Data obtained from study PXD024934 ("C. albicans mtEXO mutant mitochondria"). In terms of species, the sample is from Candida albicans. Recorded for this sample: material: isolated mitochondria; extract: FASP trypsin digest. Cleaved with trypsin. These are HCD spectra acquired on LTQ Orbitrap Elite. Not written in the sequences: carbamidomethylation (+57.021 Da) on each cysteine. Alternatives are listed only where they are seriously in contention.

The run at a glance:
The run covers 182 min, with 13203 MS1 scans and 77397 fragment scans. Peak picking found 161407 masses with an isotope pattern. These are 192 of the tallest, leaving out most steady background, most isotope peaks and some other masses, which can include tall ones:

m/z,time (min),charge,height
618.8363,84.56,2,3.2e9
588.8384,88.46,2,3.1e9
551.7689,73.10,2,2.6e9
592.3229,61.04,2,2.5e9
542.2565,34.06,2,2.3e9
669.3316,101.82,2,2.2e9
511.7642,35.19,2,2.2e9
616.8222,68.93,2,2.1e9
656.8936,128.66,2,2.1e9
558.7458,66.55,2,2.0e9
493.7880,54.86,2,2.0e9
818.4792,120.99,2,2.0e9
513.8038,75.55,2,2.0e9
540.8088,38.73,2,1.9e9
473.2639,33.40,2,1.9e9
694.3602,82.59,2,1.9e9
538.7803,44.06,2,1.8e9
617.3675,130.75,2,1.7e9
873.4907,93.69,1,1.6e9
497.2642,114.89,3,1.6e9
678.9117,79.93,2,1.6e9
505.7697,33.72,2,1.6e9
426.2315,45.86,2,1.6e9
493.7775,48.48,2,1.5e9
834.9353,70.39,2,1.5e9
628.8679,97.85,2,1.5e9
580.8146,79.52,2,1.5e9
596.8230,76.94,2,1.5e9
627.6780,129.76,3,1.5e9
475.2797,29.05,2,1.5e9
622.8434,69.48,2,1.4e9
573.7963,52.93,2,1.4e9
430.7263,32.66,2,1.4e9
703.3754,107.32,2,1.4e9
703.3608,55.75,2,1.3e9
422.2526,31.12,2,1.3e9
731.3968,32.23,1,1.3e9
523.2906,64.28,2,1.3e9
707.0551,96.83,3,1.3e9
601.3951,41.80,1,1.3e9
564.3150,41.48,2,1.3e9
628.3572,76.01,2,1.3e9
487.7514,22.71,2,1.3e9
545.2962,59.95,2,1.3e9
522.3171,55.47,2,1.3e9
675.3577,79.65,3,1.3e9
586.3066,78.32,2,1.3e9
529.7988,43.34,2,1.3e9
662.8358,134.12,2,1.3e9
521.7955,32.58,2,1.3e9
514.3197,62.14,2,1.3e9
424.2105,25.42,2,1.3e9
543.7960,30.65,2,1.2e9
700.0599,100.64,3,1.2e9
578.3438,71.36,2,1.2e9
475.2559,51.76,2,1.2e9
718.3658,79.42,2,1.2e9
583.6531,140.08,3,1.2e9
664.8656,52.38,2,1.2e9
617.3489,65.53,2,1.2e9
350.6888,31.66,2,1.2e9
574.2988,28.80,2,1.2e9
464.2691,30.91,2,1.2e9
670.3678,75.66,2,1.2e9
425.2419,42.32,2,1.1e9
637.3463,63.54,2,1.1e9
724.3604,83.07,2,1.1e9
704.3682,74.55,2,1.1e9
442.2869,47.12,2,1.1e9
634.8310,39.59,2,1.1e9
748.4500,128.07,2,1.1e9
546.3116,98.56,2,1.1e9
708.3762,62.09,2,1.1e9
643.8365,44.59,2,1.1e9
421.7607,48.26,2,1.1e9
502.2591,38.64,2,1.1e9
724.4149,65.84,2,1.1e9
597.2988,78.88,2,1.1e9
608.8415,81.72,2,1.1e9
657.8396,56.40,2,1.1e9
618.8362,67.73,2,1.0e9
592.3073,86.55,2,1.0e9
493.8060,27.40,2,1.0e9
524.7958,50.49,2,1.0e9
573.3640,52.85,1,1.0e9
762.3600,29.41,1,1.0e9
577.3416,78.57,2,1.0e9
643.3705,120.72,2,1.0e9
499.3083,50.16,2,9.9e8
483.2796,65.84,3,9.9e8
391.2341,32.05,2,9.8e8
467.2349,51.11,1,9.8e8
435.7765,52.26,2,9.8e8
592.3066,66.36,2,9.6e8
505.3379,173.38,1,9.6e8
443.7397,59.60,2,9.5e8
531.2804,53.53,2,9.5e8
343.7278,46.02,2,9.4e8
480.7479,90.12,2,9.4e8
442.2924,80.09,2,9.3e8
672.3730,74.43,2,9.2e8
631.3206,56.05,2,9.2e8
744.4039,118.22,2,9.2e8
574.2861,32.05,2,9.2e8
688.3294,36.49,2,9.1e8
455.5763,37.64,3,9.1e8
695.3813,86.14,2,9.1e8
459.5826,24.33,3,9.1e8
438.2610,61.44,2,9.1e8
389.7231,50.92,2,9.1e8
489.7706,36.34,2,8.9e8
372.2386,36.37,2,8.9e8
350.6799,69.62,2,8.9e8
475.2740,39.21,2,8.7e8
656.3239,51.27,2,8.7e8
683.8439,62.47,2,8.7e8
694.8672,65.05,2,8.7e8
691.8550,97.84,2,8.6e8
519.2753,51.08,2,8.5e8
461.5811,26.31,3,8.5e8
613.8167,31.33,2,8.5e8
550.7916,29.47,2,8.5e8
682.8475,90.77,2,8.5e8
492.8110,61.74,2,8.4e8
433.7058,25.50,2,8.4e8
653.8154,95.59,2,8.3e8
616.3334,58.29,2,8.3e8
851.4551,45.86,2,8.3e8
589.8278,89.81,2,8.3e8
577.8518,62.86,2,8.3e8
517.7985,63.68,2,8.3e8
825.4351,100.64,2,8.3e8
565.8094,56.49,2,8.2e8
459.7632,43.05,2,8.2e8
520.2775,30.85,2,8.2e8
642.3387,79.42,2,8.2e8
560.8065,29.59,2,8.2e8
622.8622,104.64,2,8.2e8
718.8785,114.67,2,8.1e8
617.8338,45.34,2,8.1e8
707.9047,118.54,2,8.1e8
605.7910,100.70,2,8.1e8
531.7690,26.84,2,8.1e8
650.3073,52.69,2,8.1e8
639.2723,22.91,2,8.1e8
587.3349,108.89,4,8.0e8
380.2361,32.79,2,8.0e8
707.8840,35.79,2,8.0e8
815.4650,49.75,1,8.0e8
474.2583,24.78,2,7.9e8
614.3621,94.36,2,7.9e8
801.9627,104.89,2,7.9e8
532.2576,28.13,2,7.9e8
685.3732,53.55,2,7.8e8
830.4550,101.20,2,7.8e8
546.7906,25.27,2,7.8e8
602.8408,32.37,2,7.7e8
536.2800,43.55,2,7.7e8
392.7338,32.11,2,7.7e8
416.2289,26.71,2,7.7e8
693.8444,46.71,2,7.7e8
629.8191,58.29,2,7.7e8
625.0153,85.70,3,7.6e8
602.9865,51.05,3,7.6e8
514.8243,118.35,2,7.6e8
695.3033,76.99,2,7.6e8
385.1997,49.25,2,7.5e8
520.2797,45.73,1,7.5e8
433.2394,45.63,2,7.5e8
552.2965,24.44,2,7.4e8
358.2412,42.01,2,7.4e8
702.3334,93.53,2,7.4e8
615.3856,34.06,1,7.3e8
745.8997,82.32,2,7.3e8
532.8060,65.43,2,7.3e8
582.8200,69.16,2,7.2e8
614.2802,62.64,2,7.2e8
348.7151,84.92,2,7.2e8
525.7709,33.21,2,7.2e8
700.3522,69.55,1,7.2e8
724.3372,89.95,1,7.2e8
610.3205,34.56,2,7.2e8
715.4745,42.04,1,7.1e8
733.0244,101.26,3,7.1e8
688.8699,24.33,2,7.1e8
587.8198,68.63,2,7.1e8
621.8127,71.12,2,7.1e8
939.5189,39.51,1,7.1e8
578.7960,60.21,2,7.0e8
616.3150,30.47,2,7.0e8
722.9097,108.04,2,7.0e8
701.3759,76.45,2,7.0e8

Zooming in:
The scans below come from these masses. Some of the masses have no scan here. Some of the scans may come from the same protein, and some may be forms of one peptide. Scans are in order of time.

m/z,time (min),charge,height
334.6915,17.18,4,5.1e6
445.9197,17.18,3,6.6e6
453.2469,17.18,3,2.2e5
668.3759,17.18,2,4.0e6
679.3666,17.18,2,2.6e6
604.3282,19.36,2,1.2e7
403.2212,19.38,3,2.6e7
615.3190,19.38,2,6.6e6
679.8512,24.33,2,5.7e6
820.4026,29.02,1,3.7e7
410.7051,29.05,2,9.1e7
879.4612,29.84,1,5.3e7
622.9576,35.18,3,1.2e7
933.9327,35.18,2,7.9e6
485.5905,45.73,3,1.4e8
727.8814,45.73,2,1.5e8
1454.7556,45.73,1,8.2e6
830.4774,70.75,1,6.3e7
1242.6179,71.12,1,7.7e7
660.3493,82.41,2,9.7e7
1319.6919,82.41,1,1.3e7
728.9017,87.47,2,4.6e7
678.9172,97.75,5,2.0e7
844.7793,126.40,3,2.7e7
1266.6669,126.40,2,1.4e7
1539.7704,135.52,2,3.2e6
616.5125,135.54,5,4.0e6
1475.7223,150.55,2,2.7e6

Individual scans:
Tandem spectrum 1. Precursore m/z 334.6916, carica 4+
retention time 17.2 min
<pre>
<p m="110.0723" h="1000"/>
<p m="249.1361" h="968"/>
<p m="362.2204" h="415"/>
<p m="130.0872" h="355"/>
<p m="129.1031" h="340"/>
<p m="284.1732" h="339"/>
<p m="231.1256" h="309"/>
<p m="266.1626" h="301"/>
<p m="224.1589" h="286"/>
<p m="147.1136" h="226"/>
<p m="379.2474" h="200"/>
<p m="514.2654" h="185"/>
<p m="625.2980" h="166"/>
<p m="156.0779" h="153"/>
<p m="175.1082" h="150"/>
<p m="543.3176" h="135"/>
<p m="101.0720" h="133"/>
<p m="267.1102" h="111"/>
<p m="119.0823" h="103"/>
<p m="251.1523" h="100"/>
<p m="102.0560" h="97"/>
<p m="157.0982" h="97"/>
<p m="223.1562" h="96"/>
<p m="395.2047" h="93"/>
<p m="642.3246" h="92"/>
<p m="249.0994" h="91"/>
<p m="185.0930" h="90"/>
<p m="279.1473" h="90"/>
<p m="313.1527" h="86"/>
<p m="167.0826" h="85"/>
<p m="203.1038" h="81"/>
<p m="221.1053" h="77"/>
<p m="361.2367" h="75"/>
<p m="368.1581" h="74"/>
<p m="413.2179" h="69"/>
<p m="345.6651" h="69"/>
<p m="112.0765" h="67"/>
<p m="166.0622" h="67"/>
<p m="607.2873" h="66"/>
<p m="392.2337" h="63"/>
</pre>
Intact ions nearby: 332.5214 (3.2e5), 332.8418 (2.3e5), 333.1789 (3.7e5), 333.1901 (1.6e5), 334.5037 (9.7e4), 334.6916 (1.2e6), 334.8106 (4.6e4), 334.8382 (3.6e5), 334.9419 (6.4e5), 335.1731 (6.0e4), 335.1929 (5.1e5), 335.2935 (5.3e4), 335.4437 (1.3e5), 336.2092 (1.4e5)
Assignments: {"147.1136": "y1", "284.1732": "y2", "413.2179": "y3", "514.2654": "y4", "642.3246": "y5", "266.1626": "b2", "379.2474": "b3", "129.1031": "y1-H2O", "130.0872": "y1-NH3", "395.2047": "y3-H2O", "625.2980": "y5-NH3", "313.1527": "y5-NH3^2", "249.1361": "b2-NH3", "361.2367": "b3-H2O", "362.2204": "b3-NH3", "175.1082": "internal TT-CO", "185.0930": "internal TT-H2O", "203.1038": "internal TT", "223.1562": "internal HI-CO", "249.0994": "internal EH-H2O", "251.1523": "internal HI", "267.1102": "internal EH", "368.1581": "internal TEH", "101.0720": "immonium Q", "102.0560": "immonium E", "110.0723": "immonium H"}
Call: KHIITTQTEHK
Certainty: very strong, 99%

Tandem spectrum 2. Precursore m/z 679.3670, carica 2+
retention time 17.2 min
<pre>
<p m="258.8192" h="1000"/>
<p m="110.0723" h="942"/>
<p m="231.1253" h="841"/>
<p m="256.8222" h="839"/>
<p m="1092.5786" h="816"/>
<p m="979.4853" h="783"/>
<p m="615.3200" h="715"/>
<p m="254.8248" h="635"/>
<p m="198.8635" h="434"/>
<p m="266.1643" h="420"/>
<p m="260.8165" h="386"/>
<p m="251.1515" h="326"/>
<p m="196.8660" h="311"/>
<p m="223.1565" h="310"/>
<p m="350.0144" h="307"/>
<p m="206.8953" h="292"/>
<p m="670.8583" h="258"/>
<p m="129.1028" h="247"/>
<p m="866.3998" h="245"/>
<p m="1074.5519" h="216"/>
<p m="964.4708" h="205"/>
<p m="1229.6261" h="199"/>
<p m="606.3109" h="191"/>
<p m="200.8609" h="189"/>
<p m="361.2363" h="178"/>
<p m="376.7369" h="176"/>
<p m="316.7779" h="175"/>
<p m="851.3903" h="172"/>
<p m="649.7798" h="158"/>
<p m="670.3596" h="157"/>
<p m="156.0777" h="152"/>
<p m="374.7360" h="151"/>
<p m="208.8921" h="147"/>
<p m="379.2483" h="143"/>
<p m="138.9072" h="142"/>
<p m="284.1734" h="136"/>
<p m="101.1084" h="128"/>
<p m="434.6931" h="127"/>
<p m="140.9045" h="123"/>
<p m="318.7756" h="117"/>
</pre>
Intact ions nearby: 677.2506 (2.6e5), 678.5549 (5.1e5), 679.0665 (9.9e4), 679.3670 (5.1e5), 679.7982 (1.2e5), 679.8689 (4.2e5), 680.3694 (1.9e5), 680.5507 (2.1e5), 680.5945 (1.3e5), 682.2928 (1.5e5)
Against scan 1, the neutral mass is about 21.98 Da heavier. Recurring here: that scan's b2, b3 and y2.
Assignments: {"284.1734": "y2", "866.3998": "y7", "979.4853": "y8", "1092.5786": "y9", "1229.6261": "y10", "615.3200": "y10^2", "266.1643": "b2", "379.2483": "b3", "1074.5519": "b9", "606.3109": "b10^2", "129.1028": "y1-H2O", "361.2363": "b3-H2O", "101.1084": "a1", "670.3596": "precursor-H2O^2", "670.8583": "precursor-NH3^2", "223.1565": "internal HI-CO", "251.1515": "internal HI", "110.0723": "immonium H"}
Call: KHIITTQTEHK + a sodium ion in place of a proton (+21.982 Da) (site open)
Certainty: strong, 90%

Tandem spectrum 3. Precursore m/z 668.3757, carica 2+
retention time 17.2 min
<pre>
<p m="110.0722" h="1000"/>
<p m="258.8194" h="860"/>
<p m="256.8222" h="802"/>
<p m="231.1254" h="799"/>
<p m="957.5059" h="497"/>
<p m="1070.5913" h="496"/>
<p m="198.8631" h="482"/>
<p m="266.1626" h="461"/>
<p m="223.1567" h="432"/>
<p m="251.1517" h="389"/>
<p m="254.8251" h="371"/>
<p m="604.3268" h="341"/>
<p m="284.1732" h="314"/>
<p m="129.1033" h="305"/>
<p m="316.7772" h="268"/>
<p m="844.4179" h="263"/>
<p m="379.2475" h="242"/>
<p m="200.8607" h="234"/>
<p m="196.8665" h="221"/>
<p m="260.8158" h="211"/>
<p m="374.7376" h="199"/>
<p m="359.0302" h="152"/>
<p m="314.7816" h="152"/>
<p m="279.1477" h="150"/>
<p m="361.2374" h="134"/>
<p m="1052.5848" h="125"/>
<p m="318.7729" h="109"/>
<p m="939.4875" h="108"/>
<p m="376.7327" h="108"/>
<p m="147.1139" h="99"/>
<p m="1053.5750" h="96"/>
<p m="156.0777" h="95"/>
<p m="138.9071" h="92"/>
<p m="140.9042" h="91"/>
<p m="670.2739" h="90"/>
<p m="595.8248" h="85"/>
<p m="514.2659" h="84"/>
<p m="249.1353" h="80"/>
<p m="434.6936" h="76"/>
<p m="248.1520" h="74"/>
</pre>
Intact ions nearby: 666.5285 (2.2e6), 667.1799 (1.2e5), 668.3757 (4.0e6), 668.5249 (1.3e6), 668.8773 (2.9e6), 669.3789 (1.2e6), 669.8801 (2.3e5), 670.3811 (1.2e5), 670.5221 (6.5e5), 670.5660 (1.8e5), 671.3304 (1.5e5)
Same neutral mass as scan 1, in a different charge state and at about the same time. Shared peaks include that scan's b2, b3, y1, y2 and y4.
Assignments: {"147.1139": "y1", "284.1732": "y2", "514.2659": "y4", "844.4179": "y7", "957.5059": "y8", "1070.5913": "y9", "604.3268": "y10^2", "266.1626": "b2", "379.2475": "b3", "1052.5848": "b9", "129.1033": "y1-H2O", "939.4875": "y8-H2O", "248.1520": "b2-H2O", "249.1353": "b2-NH3", "361.2374": "b3-H2O", "110.0722": "immonium H"}
Call: KHIITTQTEHK
Certainty: very strong, 99%

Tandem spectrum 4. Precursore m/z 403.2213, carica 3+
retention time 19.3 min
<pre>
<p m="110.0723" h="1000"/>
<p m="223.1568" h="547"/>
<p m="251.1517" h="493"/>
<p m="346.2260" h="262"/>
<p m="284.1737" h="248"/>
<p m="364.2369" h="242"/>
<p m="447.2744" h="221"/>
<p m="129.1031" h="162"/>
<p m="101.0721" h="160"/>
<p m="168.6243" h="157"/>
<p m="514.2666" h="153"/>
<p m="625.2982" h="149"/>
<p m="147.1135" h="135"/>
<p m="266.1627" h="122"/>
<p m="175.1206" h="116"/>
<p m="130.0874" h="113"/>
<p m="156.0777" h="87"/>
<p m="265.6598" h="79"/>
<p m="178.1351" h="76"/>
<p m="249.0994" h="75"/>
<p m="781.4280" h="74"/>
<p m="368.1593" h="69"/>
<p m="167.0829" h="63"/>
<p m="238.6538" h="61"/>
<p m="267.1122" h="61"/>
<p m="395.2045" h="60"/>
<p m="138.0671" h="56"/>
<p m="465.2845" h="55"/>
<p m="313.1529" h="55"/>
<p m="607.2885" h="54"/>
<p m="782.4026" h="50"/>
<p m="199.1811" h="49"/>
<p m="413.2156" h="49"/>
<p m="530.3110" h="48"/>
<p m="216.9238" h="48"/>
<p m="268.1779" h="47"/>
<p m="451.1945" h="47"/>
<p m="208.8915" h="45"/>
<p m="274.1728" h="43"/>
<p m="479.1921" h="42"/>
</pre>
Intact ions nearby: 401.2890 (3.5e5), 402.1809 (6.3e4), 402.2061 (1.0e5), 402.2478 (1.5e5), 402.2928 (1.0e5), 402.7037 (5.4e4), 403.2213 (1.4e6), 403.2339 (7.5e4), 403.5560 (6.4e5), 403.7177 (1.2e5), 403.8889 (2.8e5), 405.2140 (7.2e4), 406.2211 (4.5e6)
Compared with scan 3, the neutral mass is about 128.09 Da lighter. The peaks in common include that scan's y1, y2 and y4. Shifted by that mass: scan 3's b3 to 251.1517 (b2 here).
Assignments: {"147.1135": "y1", "284.1737": "y2", "413.2156": "y3", "514.2666": "y4", "251.1517": "b2", "364.2369": "b3", "465.2845": "b4", "129.1031": "y1-H2O", "130.0874": "y1-NH3", "266.1627": "y2-H2O", "395.2045": "y3-H2O", "625.2982": "y5-NH3", "313.1529": "y5-NH3^2", "346.2260": "b3-H2O", "447.2744": "b4-H2O", "223.1568": "a2", "249.0994": "internal EH-H2O", "267.1122": "internal EH", "368.1593": "internal TEH", "101.0721": "immonium Q", "110.0723": "immonium H"}
Call: HIITTQTEHK
Certainty: very strong, 99%

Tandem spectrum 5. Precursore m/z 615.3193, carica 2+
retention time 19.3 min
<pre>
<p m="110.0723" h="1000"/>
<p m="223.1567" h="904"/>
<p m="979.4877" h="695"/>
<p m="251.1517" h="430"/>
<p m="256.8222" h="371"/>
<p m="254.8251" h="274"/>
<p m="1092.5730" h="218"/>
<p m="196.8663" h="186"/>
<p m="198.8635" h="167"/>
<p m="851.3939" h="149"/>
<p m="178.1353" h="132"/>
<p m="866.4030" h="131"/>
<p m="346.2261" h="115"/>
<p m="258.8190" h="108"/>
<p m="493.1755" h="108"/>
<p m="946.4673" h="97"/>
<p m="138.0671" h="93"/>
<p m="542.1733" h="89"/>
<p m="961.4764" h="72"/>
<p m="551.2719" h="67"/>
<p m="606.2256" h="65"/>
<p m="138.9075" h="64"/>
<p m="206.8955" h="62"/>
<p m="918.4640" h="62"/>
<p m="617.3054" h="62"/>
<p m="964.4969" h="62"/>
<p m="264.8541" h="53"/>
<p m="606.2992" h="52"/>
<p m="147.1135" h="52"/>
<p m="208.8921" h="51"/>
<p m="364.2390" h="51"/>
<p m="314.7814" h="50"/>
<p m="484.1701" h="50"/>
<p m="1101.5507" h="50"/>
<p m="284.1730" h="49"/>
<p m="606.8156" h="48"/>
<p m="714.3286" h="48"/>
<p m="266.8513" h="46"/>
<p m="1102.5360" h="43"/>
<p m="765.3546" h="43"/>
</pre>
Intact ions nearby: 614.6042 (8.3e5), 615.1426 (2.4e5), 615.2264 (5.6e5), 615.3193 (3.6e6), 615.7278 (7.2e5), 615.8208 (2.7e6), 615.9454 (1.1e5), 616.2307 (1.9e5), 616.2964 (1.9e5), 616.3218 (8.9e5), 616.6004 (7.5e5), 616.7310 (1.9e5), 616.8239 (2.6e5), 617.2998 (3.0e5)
Relative to scan 4, this peptide measures about 21.98 Da heavier. Recurring here: that scan's b2, b3, y1 and y2.
Assignments: {"147.1135": "y1", "284.1730": "y2", "765.3546": "y6", "866.4030": "y7", "979.4877": "y8", "1092.5730": "y9", "251.1517": "b2", "364.2390": "b3", "946.4673": "b8", "961.4764": "y8-H2O", "346.2261": "b3-H2O", "223.1567": "a2", "110.0723": "immonium H"}
Call: HIITTQTEHK and a sodium ion in place of a proton (+21.982 Da), position not fixed by the fragments
Certainty: strong, 90%

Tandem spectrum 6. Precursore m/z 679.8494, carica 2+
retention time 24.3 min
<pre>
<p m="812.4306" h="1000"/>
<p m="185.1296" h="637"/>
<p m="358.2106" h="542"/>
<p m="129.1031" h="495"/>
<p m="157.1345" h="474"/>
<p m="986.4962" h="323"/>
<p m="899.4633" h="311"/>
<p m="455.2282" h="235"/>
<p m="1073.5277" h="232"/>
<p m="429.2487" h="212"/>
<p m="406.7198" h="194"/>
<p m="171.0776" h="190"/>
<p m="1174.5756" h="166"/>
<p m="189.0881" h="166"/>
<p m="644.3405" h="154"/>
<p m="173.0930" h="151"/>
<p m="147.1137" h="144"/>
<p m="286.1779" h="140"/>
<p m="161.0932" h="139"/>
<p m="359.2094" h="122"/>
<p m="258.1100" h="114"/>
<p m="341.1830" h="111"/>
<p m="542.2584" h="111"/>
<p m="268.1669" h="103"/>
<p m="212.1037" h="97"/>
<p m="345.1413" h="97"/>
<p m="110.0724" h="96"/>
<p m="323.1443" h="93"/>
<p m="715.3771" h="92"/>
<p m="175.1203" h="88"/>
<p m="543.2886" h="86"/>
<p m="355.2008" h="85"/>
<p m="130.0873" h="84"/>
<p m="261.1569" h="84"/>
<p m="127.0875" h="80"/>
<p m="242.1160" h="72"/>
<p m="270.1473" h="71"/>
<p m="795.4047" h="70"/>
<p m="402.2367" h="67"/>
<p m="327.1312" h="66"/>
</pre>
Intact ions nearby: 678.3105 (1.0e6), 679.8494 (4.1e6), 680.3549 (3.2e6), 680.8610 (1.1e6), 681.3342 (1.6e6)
Assignments: {"147.1137": "y1", "261.1569": "y2", "358.2106": "y3", "429.2487": "y4", "543.2886": "y5", "644.3405": "y6", "715.3771": "y7", "812.4306": "y8", "406.7198": "y8^2", "899.4633": "y9", "986.4962": "y10", "1073.5277": "y11", "1174.5756": "y12", "185.1296": "b2", "286.1779": "b3", "129.1031": "y1-H2O", "130.0873": "y1-NH3", "341.1830": "y3-NH3", "795.4047": "y8-NH3", "268.1669": "b3-H2O", "355.2008": "b4-H2O", "157.1345": "a2", "161.0932": "internal TS-CO", "171.0776": "internal TS-H2O", "173.0930": "internal AT", "189.0881": "internal TS", "212.1037": "internal PN", "270.1473": "internal PAT", "455.2282": "internal PATNA"}
Call: LATSSSPATNAPNK
Certainty: very strong, 99%

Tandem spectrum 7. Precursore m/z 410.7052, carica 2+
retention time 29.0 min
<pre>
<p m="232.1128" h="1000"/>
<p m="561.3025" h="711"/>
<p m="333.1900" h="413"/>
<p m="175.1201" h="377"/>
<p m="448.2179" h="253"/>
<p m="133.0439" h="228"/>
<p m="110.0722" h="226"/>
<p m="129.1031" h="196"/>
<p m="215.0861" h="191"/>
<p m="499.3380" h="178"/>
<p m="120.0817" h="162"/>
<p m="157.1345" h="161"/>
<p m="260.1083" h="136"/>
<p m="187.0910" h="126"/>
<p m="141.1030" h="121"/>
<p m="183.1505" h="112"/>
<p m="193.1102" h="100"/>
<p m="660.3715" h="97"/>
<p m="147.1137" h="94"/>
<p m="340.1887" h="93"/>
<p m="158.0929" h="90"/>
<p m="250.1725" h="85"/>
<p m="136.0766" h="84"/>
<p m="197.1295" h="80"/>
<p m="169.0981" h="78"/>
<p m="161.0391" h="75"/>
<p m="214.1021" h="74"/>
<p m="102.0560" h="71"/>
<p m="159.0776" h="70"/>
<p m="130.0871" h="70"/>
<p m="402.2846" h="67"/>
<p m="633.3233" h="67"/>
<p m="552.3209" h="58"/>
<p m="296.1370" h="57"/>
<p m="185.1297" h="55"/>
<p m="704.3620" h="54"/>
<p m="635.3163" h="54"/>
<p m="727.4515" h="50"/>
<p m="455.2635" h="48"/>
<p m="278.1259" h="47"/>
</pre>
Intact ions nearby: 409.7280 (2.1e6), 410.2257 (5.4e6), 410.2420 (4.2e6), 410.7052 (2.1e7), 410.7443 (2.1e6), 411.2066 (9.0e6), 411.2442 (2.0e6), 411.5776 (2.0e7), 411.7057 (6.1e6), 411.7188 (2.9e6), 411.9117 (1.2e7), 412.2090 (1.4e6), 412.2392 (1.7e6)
Assignments: {"175.1201": "y1", "333.1900": "y3", "448.2179": "y4", "561.3025": "y5", "660.3715": "y6", "260.1083": "b2", "158.0929": "y1-NH3", "133.0439": "a1", "232.1128": "a2"}
Call: CVLDSAR
Certainty: very strong, 99%
Likely also present: ASHPIEVPVKR [z=3] - b2 159.0776, b3 296.1370, y3 402.2846, y4 499.3380, b6 635.3163, y6 727.4515

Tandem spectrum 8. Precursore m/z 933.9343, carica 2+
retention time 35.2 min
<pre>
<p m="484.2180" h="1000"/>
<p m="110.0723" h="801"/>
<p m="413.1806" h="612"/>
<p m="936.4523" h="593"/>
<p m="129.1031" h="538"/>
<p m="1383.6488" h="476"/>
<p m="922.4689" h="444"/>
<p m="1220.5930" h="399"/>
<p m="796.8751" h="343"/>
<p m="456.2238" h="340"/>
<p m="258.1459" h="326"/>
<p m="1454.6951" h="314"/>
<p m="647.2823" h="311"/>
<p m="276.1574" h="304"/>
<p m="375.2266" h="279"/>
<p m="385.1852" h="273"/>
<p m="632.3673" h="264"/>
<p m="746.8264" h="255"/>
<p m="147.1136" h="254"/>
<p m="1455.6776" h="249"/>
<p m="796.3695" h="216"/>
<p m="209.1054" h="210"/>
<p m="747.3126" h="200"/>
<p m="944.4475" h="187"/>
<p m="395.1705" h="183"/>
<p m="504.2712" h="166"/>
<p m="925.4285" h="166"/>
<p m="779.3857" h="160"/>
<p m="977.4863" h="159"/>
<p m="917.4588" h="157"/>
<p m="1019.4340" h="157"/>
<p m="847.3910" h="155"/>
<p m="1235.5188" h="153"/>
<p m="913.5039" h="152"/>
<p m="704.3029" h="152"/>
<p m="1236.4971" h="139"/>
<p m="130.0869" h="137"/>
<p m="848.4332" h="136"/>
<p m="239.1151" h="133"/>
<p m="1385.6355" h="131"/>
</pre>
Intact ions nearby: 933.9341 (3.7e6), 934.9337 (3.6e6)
Assignments: {"147.1136": "y1", "276.1574": "y2", "375.2266": "y3", "504.2712": "y4", "632.3673": "y5", "848.4332": "y7", "977.4863": "y8", "1220.5930": "y10", "1383.6488": "y11", "1454.6951": "y12", "413.1806": "b4", "484.2180": "b5", "647.2823": "b6", "704.3029": "b7", "1019.4340": "b9", "1235.5188": "b11", "746.8264": "b13^2", "796.3695": "b14^2", "129.1031": "y1-H2O", "130.0869": "y1-NH3", "258.1459": "y2-H2O", "395.1705": "b4-H2O", "385.1852": "a4", "456.2238": "a5", "925.4285": "precursor-NH3^2", "209.1054": "internal HA", "239.1151": "internal TH", "110.0723": "immonium H", "796.8751": "b14^2 13C"}
Call: SSTHAYGWETDKEVEK
Certainty: very strong, 99%

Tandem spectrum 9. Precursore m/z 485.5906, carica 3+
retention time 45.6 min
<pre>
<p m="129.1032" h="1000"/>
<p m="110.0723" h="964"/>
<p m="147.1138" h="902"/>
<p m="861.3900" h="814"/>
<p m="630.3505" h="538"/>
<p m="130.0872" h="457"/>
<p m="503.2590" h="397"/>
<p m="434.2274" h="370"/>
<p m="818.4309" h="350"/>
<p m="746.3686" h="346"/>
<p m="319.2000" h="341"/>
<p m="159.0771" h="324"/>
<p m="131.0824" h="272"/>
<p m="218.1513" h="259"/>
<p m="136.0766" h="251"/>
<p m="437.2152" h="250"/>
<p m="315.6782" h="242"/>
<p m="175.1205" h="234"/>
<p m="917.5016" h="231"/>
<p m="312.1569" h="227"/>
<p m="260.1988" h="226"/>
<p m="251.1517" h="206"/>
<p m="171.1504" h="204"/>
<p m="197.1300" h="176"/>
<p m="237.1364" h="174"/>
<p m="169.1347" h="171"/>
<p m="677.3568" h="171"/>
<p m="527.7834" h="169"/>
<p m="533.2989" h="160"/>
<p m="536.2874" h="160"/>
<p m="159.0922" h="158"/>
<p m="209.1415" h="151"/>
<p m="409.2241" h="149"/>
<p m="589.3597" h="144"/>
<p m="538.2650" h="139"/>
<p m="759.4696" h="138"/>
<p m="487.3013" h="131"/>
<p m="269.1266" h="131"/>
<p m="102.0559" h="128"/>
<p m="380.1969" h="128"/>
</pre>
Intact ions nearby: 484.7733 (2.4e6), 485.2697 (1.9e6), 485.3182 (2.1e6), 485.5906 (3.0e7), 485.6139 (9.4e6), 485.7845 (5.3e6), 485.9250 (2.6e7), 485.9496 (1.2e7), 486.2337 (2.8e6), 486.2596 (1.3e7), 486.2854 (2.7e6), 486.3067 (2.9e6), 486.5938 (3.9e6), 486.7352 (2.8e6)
Assignments: {"147.1138": "y1", "218.1513": "y2", "319.2000": "y3", "434.2274": "y4", "533.2989": "y5", "630.3505": "y6", "315.6782": "y6^2", "818.4309": "y8", "917.5016": "y9", "527.7834": "y10^2", "677.3568": "y13^2", "159.0771": "b2", "538.2650": "b5", "129.1032": "y1-H2O", "130.0872": "y1-NH3", "131.0824": "a2", "169.1347": "internal PV-CO", "197.1300": "internal PV", "209.1415": "internal HV-CO", "237.1364": "internal HV", "251.1517": "internal LH", "312.1569": "internal PVD", "380.1969": "internal ELH", "437.2152": "internal GELH", "102.0559": "immonium E", "110.0723": "immonium H"}
Call: TGELHVSTPVDTAK
Certainty: very strong, 99%

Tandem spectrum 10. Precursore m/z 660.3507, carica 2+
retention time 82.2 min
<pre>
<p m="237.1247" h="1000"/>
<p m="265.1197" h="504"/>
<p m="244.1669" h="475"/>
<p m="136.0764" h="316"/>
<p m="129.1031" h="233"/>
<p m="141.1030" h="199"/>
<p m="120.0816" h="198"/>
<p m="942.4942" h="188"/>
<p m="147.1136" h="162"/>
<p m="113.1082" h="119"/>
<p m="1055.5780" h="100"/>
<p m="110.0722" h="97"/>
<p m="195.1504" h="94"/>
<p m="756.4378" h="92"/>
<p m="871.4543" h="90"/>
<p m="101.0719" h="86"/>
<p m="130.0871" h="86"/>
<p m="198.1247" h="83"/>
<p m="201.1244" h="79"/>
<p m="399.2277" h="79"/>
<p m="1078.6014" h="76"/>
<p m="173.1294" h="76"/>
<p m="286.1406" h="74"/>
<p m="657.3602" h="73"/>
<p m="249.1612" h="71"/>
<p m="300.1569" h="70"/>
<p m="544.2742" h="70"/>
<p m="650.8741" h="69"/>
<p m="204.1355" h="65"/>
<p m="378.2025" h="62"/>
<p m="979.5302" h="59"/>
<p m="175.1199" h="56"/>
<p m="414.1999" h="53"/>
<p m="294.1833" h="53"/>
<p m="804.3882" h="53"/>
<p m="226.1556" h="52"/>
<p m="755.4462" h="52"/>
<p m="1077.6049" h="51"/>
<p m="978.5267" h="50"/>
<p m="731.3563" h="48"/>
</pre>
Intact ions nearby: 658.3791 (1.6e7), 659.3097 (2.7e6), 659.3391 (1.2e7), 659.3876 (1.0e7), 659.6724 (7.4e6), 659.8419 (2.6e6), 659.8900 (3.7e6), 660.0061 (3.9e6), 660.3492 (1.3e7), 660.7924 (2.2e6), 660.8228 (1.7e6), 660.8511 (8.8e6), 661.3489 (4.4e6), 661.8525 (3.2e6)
Assignments: {"147.1136": "y1", "244.1669": "y2", "544.2742": "y5", "657.3602": "y6", "871.4543": "y8", "942.4942": "y9", "1055.5780": "y10", "265.1197": "b2", "378.2025": "b3", "129.1031": "y1-H2O", "130.0871": "y1-NH3", "226.1556": "y2-H2O", "237.1247": "a2", "286.1406": "internal ADV", "300.1569": "internal IAD", "399.2277": "internal IADV", "414.1999": "internal INAD", "136.0764": "immonium Y"}
Call: TYIADVINADPK
Certainty: very strong, 99%

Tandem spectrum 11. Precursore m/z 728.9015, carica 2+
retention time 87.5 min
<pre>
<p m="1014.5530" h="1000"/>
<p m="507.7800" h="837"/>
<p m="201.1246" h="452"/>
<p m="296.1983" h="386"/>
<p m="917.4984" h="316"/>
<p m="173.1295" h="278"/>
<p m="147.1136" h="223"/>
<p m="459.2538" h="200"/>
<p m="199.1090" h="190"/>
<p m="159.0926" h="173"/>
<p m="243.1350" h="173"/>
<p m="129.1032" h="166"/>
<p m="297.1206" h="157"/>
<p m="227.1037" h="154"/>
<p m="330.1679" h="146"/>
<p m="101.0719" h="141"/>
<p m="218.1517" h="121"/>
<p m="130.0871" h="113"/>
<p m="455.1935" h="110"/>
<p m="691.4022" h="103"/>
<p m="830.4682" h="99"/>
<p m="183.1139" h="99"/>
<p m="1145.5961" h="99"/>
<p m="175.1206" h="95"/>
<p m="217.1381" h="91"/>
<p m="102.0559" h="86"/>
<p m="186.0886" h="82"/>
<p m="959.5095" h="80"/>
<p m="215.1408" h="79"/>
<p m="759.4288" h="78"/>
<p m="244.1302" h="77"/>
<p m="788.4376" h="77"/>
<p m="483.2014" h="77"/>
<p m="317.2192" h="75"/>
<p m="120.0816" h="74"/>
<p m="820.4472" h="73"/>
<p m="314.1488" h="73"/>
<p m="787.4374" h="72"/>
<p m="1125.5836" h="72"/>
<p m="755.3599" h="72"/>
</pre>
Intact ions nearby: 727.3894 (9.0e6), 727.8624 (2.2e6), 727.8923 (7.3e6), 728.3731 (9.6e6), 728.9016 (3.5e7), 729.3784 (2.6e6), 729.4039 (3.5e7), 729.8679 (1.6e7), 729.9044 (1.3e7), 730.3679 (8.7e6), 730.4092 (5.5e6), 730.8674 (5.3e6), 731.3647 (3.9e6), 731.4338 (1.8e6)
Assignments: {"147.1136": "y1", "691.4022": "y7", "820.4472": "y8", "917.4984": "y9", "459.2538": "y9^2", "1014.5530": "y10", "507.7800": "y10^2", "201.1246": "b2", "129.1032": "y1-H2O", "130.0871": "y1-NH3", "1125.5836": "y11-H2O", "183.1139": "b2-H2O", "296.1983": "b3-H2O", "173.1295": "a2", "199.1090": "internal EP-CO", "215.1408": "internal IE-CO", "227.1037": "internal EP", "243.1350": "internal IE", "330.1679": "internal SIE", "102.0559": "immonium E"}
Call: ISIEPPEGSSISLK
Certainty: strong, 90%
Likely also present: QGQWEAAEEIVAK [z=2] - b2 186.0886, y2 218.1517, b3 314.1488, y3 317.2192, y7 759.4288, y8 830.4682, y9 959.5095, y10 1145.5961

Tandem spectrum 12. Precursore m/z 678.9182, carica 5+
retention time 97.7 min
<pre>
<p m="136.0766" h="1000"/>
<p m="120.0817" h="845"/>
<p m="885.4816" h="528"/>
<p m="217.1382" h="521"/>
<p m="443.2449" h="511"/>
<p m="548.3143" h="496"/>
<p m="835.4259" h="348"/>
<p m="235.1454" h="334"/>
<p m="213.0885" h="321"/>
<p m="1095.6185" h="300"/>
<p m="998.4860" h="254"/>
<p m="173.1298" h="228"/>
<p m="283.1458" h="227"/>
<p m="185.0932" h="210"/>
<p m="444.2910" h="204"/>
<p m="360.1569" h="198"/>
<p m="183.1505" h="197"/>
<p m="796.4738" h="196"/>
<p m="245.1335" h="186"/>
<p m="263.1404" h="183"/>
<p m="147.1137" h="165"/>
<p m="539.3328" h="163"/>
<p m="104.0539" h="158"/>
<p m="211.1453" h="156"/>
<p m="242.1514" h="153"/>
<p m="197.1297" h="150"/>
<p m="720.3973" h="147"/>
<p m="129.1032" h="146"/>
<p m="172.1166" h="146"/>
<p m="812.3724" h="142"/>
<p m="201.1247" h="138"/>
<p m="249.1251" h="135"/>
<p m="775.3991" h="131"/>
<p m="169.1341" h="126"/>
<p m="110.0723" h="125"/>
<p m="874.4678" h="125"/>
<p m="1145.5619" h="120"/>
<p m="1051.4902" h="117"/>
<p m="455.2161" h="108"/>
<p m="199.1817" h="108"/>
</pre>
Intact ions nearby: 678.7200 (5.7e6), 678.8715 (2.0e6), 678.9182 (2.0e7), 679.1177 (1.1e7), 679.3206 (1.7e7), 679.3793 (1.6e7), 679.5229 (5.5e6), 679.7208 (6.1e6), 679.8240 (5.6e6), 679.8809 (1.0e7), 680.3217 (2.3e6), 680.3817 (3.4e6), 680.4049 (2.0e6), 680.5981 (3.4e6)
Assignments: {"147.1137": "y1", "812.3724": "y21^3", "245.1335": "b2", "129.1032": "y1-H2O", "1145.5619": "y9-H2O", "217.1382": "a2", "104.0539": "immonium M", "110.0723": "immonium H", "120.0817": "immonium F", "136.0766": "immonium Y"}
Call: MLEFYTGLYGNPHSSTHAYGWETDKEVEK via the M+1 peak
Certainty: very weak, 25%

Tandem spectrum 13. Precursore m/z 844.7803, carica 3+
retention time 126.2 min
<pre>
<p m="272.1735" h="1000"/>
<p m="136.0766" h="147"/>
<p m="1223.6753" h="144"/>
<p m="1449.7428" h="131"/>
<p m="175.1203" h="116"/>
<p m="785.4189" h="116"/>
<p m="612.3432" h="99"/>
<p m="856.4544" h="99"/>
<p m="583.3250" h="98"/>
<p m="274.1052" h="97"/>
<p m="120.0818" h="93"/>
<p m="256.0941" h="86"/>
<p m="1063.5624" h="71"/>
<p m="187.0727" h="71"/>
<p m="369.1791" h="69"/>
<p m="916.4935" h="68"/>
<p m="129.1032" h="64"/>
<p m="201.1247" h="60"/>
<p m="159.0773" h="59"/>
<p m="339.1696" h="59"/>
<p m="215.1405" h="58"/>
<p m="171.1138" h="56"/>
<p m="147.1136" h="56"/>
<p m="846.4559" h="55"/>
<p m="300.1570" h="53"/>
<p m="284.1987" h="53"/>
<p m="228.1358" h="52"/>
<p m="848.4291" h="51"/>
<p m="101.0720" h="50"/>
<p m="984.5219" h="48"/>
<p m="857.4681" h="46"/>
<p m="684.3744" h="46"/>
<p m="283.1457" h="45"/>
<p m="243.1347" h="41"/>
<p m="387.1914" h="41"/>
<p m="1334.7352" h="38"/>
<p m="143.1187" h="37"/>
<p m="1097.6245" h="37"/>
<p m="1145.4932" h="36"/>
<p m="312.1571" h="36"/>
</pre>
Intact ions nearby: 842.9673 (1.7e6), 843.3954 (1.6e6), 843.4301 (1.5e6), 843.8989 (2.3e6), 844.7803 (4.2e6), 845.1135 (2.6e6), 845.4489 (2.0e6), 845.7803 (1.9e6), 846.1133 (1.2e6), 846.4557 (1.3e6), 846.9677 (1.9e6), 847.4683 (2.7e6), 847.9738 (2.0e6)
Assignments: {"175.1203": "y1", "272.1735": "y2", "583.3250": "y5", "684.3744": "y6", "785.4189": "y7", "856.4544": "y8", "984.5219": "y9", "187.0727": "b2", "274.1052": "b3", "387.1914": "b4", "848.4291": "b8", "1334.7352": "b12", "1449.7428": "b13", "256.0941": "b3-H2O", "369.1791": "b4-H2O", "159.0773": "a2", "201.1247": "internal SL", "228.1358": "internal VQ", "300.1570": "internal TTP", "312.1571": "internal PVD", "101.0720": "immonium Q", "120.0818": "immonium F", "136.0766": "immonium Y"}
Call: DASLFGTRPIYLDVQATTPVDPR
Certainty: very strong, 99%

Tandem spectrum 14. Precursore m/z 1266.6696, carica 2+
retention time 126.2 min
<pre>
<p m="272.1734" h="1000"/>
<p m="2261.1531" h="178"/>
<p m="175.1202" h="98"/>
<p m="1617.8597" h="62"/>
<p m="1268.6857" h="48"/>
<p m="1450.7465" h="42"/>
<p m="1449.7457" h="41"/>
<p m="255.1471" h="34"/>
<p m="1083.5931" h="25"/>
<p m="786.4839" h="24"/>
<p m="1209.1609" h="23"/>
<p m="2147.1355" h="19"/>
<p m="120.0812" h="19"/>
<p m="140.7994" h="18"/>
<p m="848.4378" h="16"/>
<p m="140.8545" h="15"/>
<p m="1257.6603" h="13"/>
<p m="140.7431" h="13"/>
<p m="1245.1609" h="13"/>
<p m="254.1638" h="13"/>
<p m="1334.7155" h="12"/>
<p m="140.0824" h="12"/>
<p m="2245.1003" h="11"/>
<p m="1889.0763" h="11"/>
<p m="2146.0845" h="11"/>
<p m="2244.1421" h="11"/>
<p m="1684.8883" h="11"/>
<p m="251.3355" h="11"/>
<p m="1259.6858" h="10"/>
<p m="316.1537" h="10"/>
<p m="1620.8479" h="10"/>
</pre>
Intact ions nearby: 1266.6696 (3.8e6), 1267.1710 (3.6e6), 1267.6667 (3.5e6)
The same neutral mass as scan 13, in a different charge state and at about the same time. The peaks in common include scan 13's b8, b12, b13, y1 and y2.
Assignments: {"175.1202": "y1", "272.1734": "y2", "1083.5931": "y10", "1684.8883": "y15", "1209.1609": "y22^2", "848.4378": "b8", "1334.7155": "b12", "1449.7457": "b13", "2146.0845": "b20", "2261.1531": "b21", "254.1638": "y2-H2O", "255.1471": "y2-NH3", "2244.1421": "b21-NH3", "1257.6603": "precursor-H2O^2", "120.0812": "immonium F", "1450.7465": "b13 13C"}
Call: DASLFGTRPIYLDVQATTPVDPR
Certainty: strong, 90%

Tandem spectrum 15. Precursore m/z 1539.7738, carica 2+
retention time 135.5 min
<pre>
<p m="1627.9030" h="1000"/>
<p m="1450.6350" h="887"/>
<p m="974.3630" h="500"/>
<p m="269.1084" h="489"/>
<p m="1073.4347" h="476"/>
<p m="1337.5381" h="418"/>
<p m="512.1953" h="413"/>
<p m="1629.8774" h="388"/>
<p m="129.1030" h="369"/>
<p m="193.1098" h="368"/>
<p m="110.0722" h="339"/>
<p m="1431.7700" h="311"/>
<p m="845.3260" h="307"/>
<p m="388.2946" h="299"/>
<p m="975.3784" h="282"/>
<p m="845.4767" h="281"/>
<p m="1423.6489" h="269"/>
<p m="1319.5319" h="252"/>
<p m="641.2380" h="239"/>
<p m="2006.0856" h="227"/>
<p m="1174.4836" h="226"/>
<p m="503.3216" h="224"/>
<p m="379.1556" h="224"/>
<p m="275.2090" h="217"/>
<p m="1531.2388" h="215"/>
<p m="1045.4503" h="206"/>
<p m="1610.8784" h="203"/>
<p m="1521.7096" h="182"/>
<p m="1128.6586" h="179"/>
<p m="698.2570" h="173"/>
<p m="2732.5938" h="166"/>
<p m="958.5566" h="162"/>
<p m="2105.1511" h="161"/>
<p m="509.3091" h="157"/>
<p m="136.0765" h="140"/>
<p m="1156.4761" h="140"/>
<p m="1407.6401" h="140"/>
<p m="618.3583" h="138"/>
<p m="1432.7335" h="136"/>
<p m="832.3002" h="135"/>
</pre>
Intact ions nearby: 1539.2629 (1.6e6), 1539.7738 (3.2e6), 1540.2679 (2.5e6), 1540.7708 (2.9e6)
Assignments: {"275.2090": "y2", "388.2946": "y3", "503.3216": "y4", "845.4767": "y7", "958.5566": "y8", "1128.6586": "y10", "1431.7700": "y13", "1627.9030": "y15", "269.1084": "b2", "512.1953": "b4", "641.2380": "b5", "698.2570": "b6", "845.3260": "b7", "974.3630": "b8", "1073.4347": "b9", "1174.4836": "b10", "1337.5381": "b11", "1450.6350": "b12", "129.1030": "y1-H2O", "1610.8784": "y15-NH3", "379.1556": "b3-H2O", "1156.4761": "b10-H2O", "1319.5319": "b11-H2O", "1045.4503": "a9", "110.0722": "immonium H", "136.0765": "immonium Y"}
Call: HMQDEGFEVTYLPVSSEGLINLDDLKK via the M+1 peak
Certainty: very strong, 99%

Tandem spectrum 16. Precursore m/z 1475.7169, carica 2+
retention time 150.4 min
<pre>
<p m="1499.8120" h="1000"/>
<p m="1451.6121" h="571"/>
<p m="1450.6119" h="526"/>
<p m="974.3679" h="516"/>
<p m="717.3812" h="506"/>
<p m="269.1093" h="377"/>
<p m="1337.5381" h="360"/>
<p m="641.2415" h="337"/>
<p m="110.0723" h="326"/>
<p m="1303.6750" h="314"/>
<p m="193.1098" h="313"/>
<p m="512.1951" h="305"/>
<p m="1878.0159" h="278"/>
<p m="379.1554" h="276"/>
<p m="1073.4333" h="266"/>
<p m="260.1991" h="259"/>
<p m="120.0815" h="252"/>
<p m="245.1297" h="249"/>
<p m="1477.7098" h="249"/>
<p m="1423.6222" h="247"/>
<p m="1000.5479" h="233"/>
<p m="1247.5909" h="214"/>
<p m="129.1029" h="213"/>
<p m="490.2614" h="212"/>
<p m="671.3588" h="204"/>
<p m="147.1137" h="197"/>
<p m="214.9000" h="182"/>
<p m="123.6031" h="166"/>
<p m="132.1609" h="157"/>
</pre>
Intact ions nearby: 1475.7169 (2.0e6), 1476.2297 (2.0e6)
Assignments: {"147.1137": "y1", "260.1991": "y2", "717.3812": "y6", "1000.5479": "y9", "1303.6750": "y12", "1499.8120": "y14", "269.1093": "b2", "512.1951": "b4", "641.2415": "b5", "974.3679": "b8", "1073.4333": "b9", "1337.5381": "b11", "1450.6119": "b12", "129.1029": "y1-H2O", "379.1554": "b3-H2O", "110.0723": "immonium H", "120.0815": "immonium F", "1451.6121": "b12 13C"}
Call: HMQDEGFEVTYLPVSSEGLINLDDLK via the M+1 peak
Certainty: strong, 90%

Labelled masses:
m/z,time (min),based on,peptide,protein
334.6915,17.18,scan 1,KHIITTQTEHK,NFS1
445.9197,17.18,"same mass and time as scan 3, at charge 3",KHIITTQTEHK,NFS1
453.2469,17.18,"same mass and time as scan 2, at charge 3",KHIITTQTEHK with a sodium ion in place of a proton (+21.982 Da); the site is not settled,NFS1
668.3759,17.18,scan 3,KHIITTQTEHK,NFS1
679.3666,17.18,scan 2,KHIITTQTEHK with a sodium ion in place of a proton (+21.982 Da); the site is not settled,NFS1
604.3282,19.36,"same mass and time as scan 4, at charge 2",HIITTQTEHK,NFS1
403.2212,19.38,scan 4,HIITTQTEHK,NFS1
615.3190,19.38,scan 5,HIITTQTEHK with a sodium ion in place of a proton (+21.982 Da) (unlocalised),NFS1
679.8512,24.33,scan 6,LATSSSPATNAPNK,NFS1
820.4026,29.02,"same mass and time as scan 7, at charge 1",CVLDSAR,NFS1
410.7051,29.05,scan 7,CVLDSAR,NFS1
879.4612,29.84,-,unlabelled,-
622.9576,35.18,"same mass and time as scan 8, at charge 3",SSTHAYGWETDKEVEK,NFS1
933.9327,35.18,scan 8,SSTHAYGWETDKEVEK,NFS1
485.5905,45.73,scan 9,TGELHVSTPVDTAK,NFS1
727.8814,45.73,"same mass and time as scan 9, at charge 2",TGELHVSTPVDTAK,NFS1
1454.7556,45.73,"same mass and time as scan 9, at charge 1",TGELHVSTPVDTAK,NFS1
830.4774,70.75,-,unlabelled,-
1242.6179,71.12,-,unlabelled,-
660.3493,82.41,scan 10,TYIADVINADPK,NFS1
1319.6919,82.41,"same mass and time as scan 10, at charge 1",TYIADVINADPK,NFS1
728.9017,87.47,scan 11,ISIEPPEGSSISLK,NFS1
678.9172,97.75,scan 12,MLEFYTGLYGNPHSSTHAYGWETDKEVEK via the M+1 peak (only a guess),"NFS1, if the peptide is right"
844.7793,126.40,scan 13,DASLFGTRPIYLDVQATTPVDPR,NFS1
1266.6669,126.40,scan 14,DASLFGTRPIYLDVQATTPVDPR,NFS1
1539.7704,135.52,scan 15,HMQDEGFEVTYLPVSSEGLINLDDLKK via the M+1 peak,NFS1
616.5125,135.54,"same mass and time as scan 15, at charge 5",HMQDEGFEVTYLPVSSEGLINLDDLKK via the M+1 peak,NFS1
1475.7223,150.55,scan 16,HMQDEGFEVTYLPVSSEGLINLDDLK via the M+1 peak,NFS1

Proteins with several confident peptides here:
- Scans 1, 2, 3, 4, 5, 6, 7, 8, 9, 10, 11, 13, 14, 15 and 16: 11 peptides of Cysteine desulfurase, mitochondrial (NFS1, P87185). These scans cover residues 29-42, 48-75, 80-102, 120-135, 138-149 and 177-221 of its 488 residues. Scan 12 may belong here too.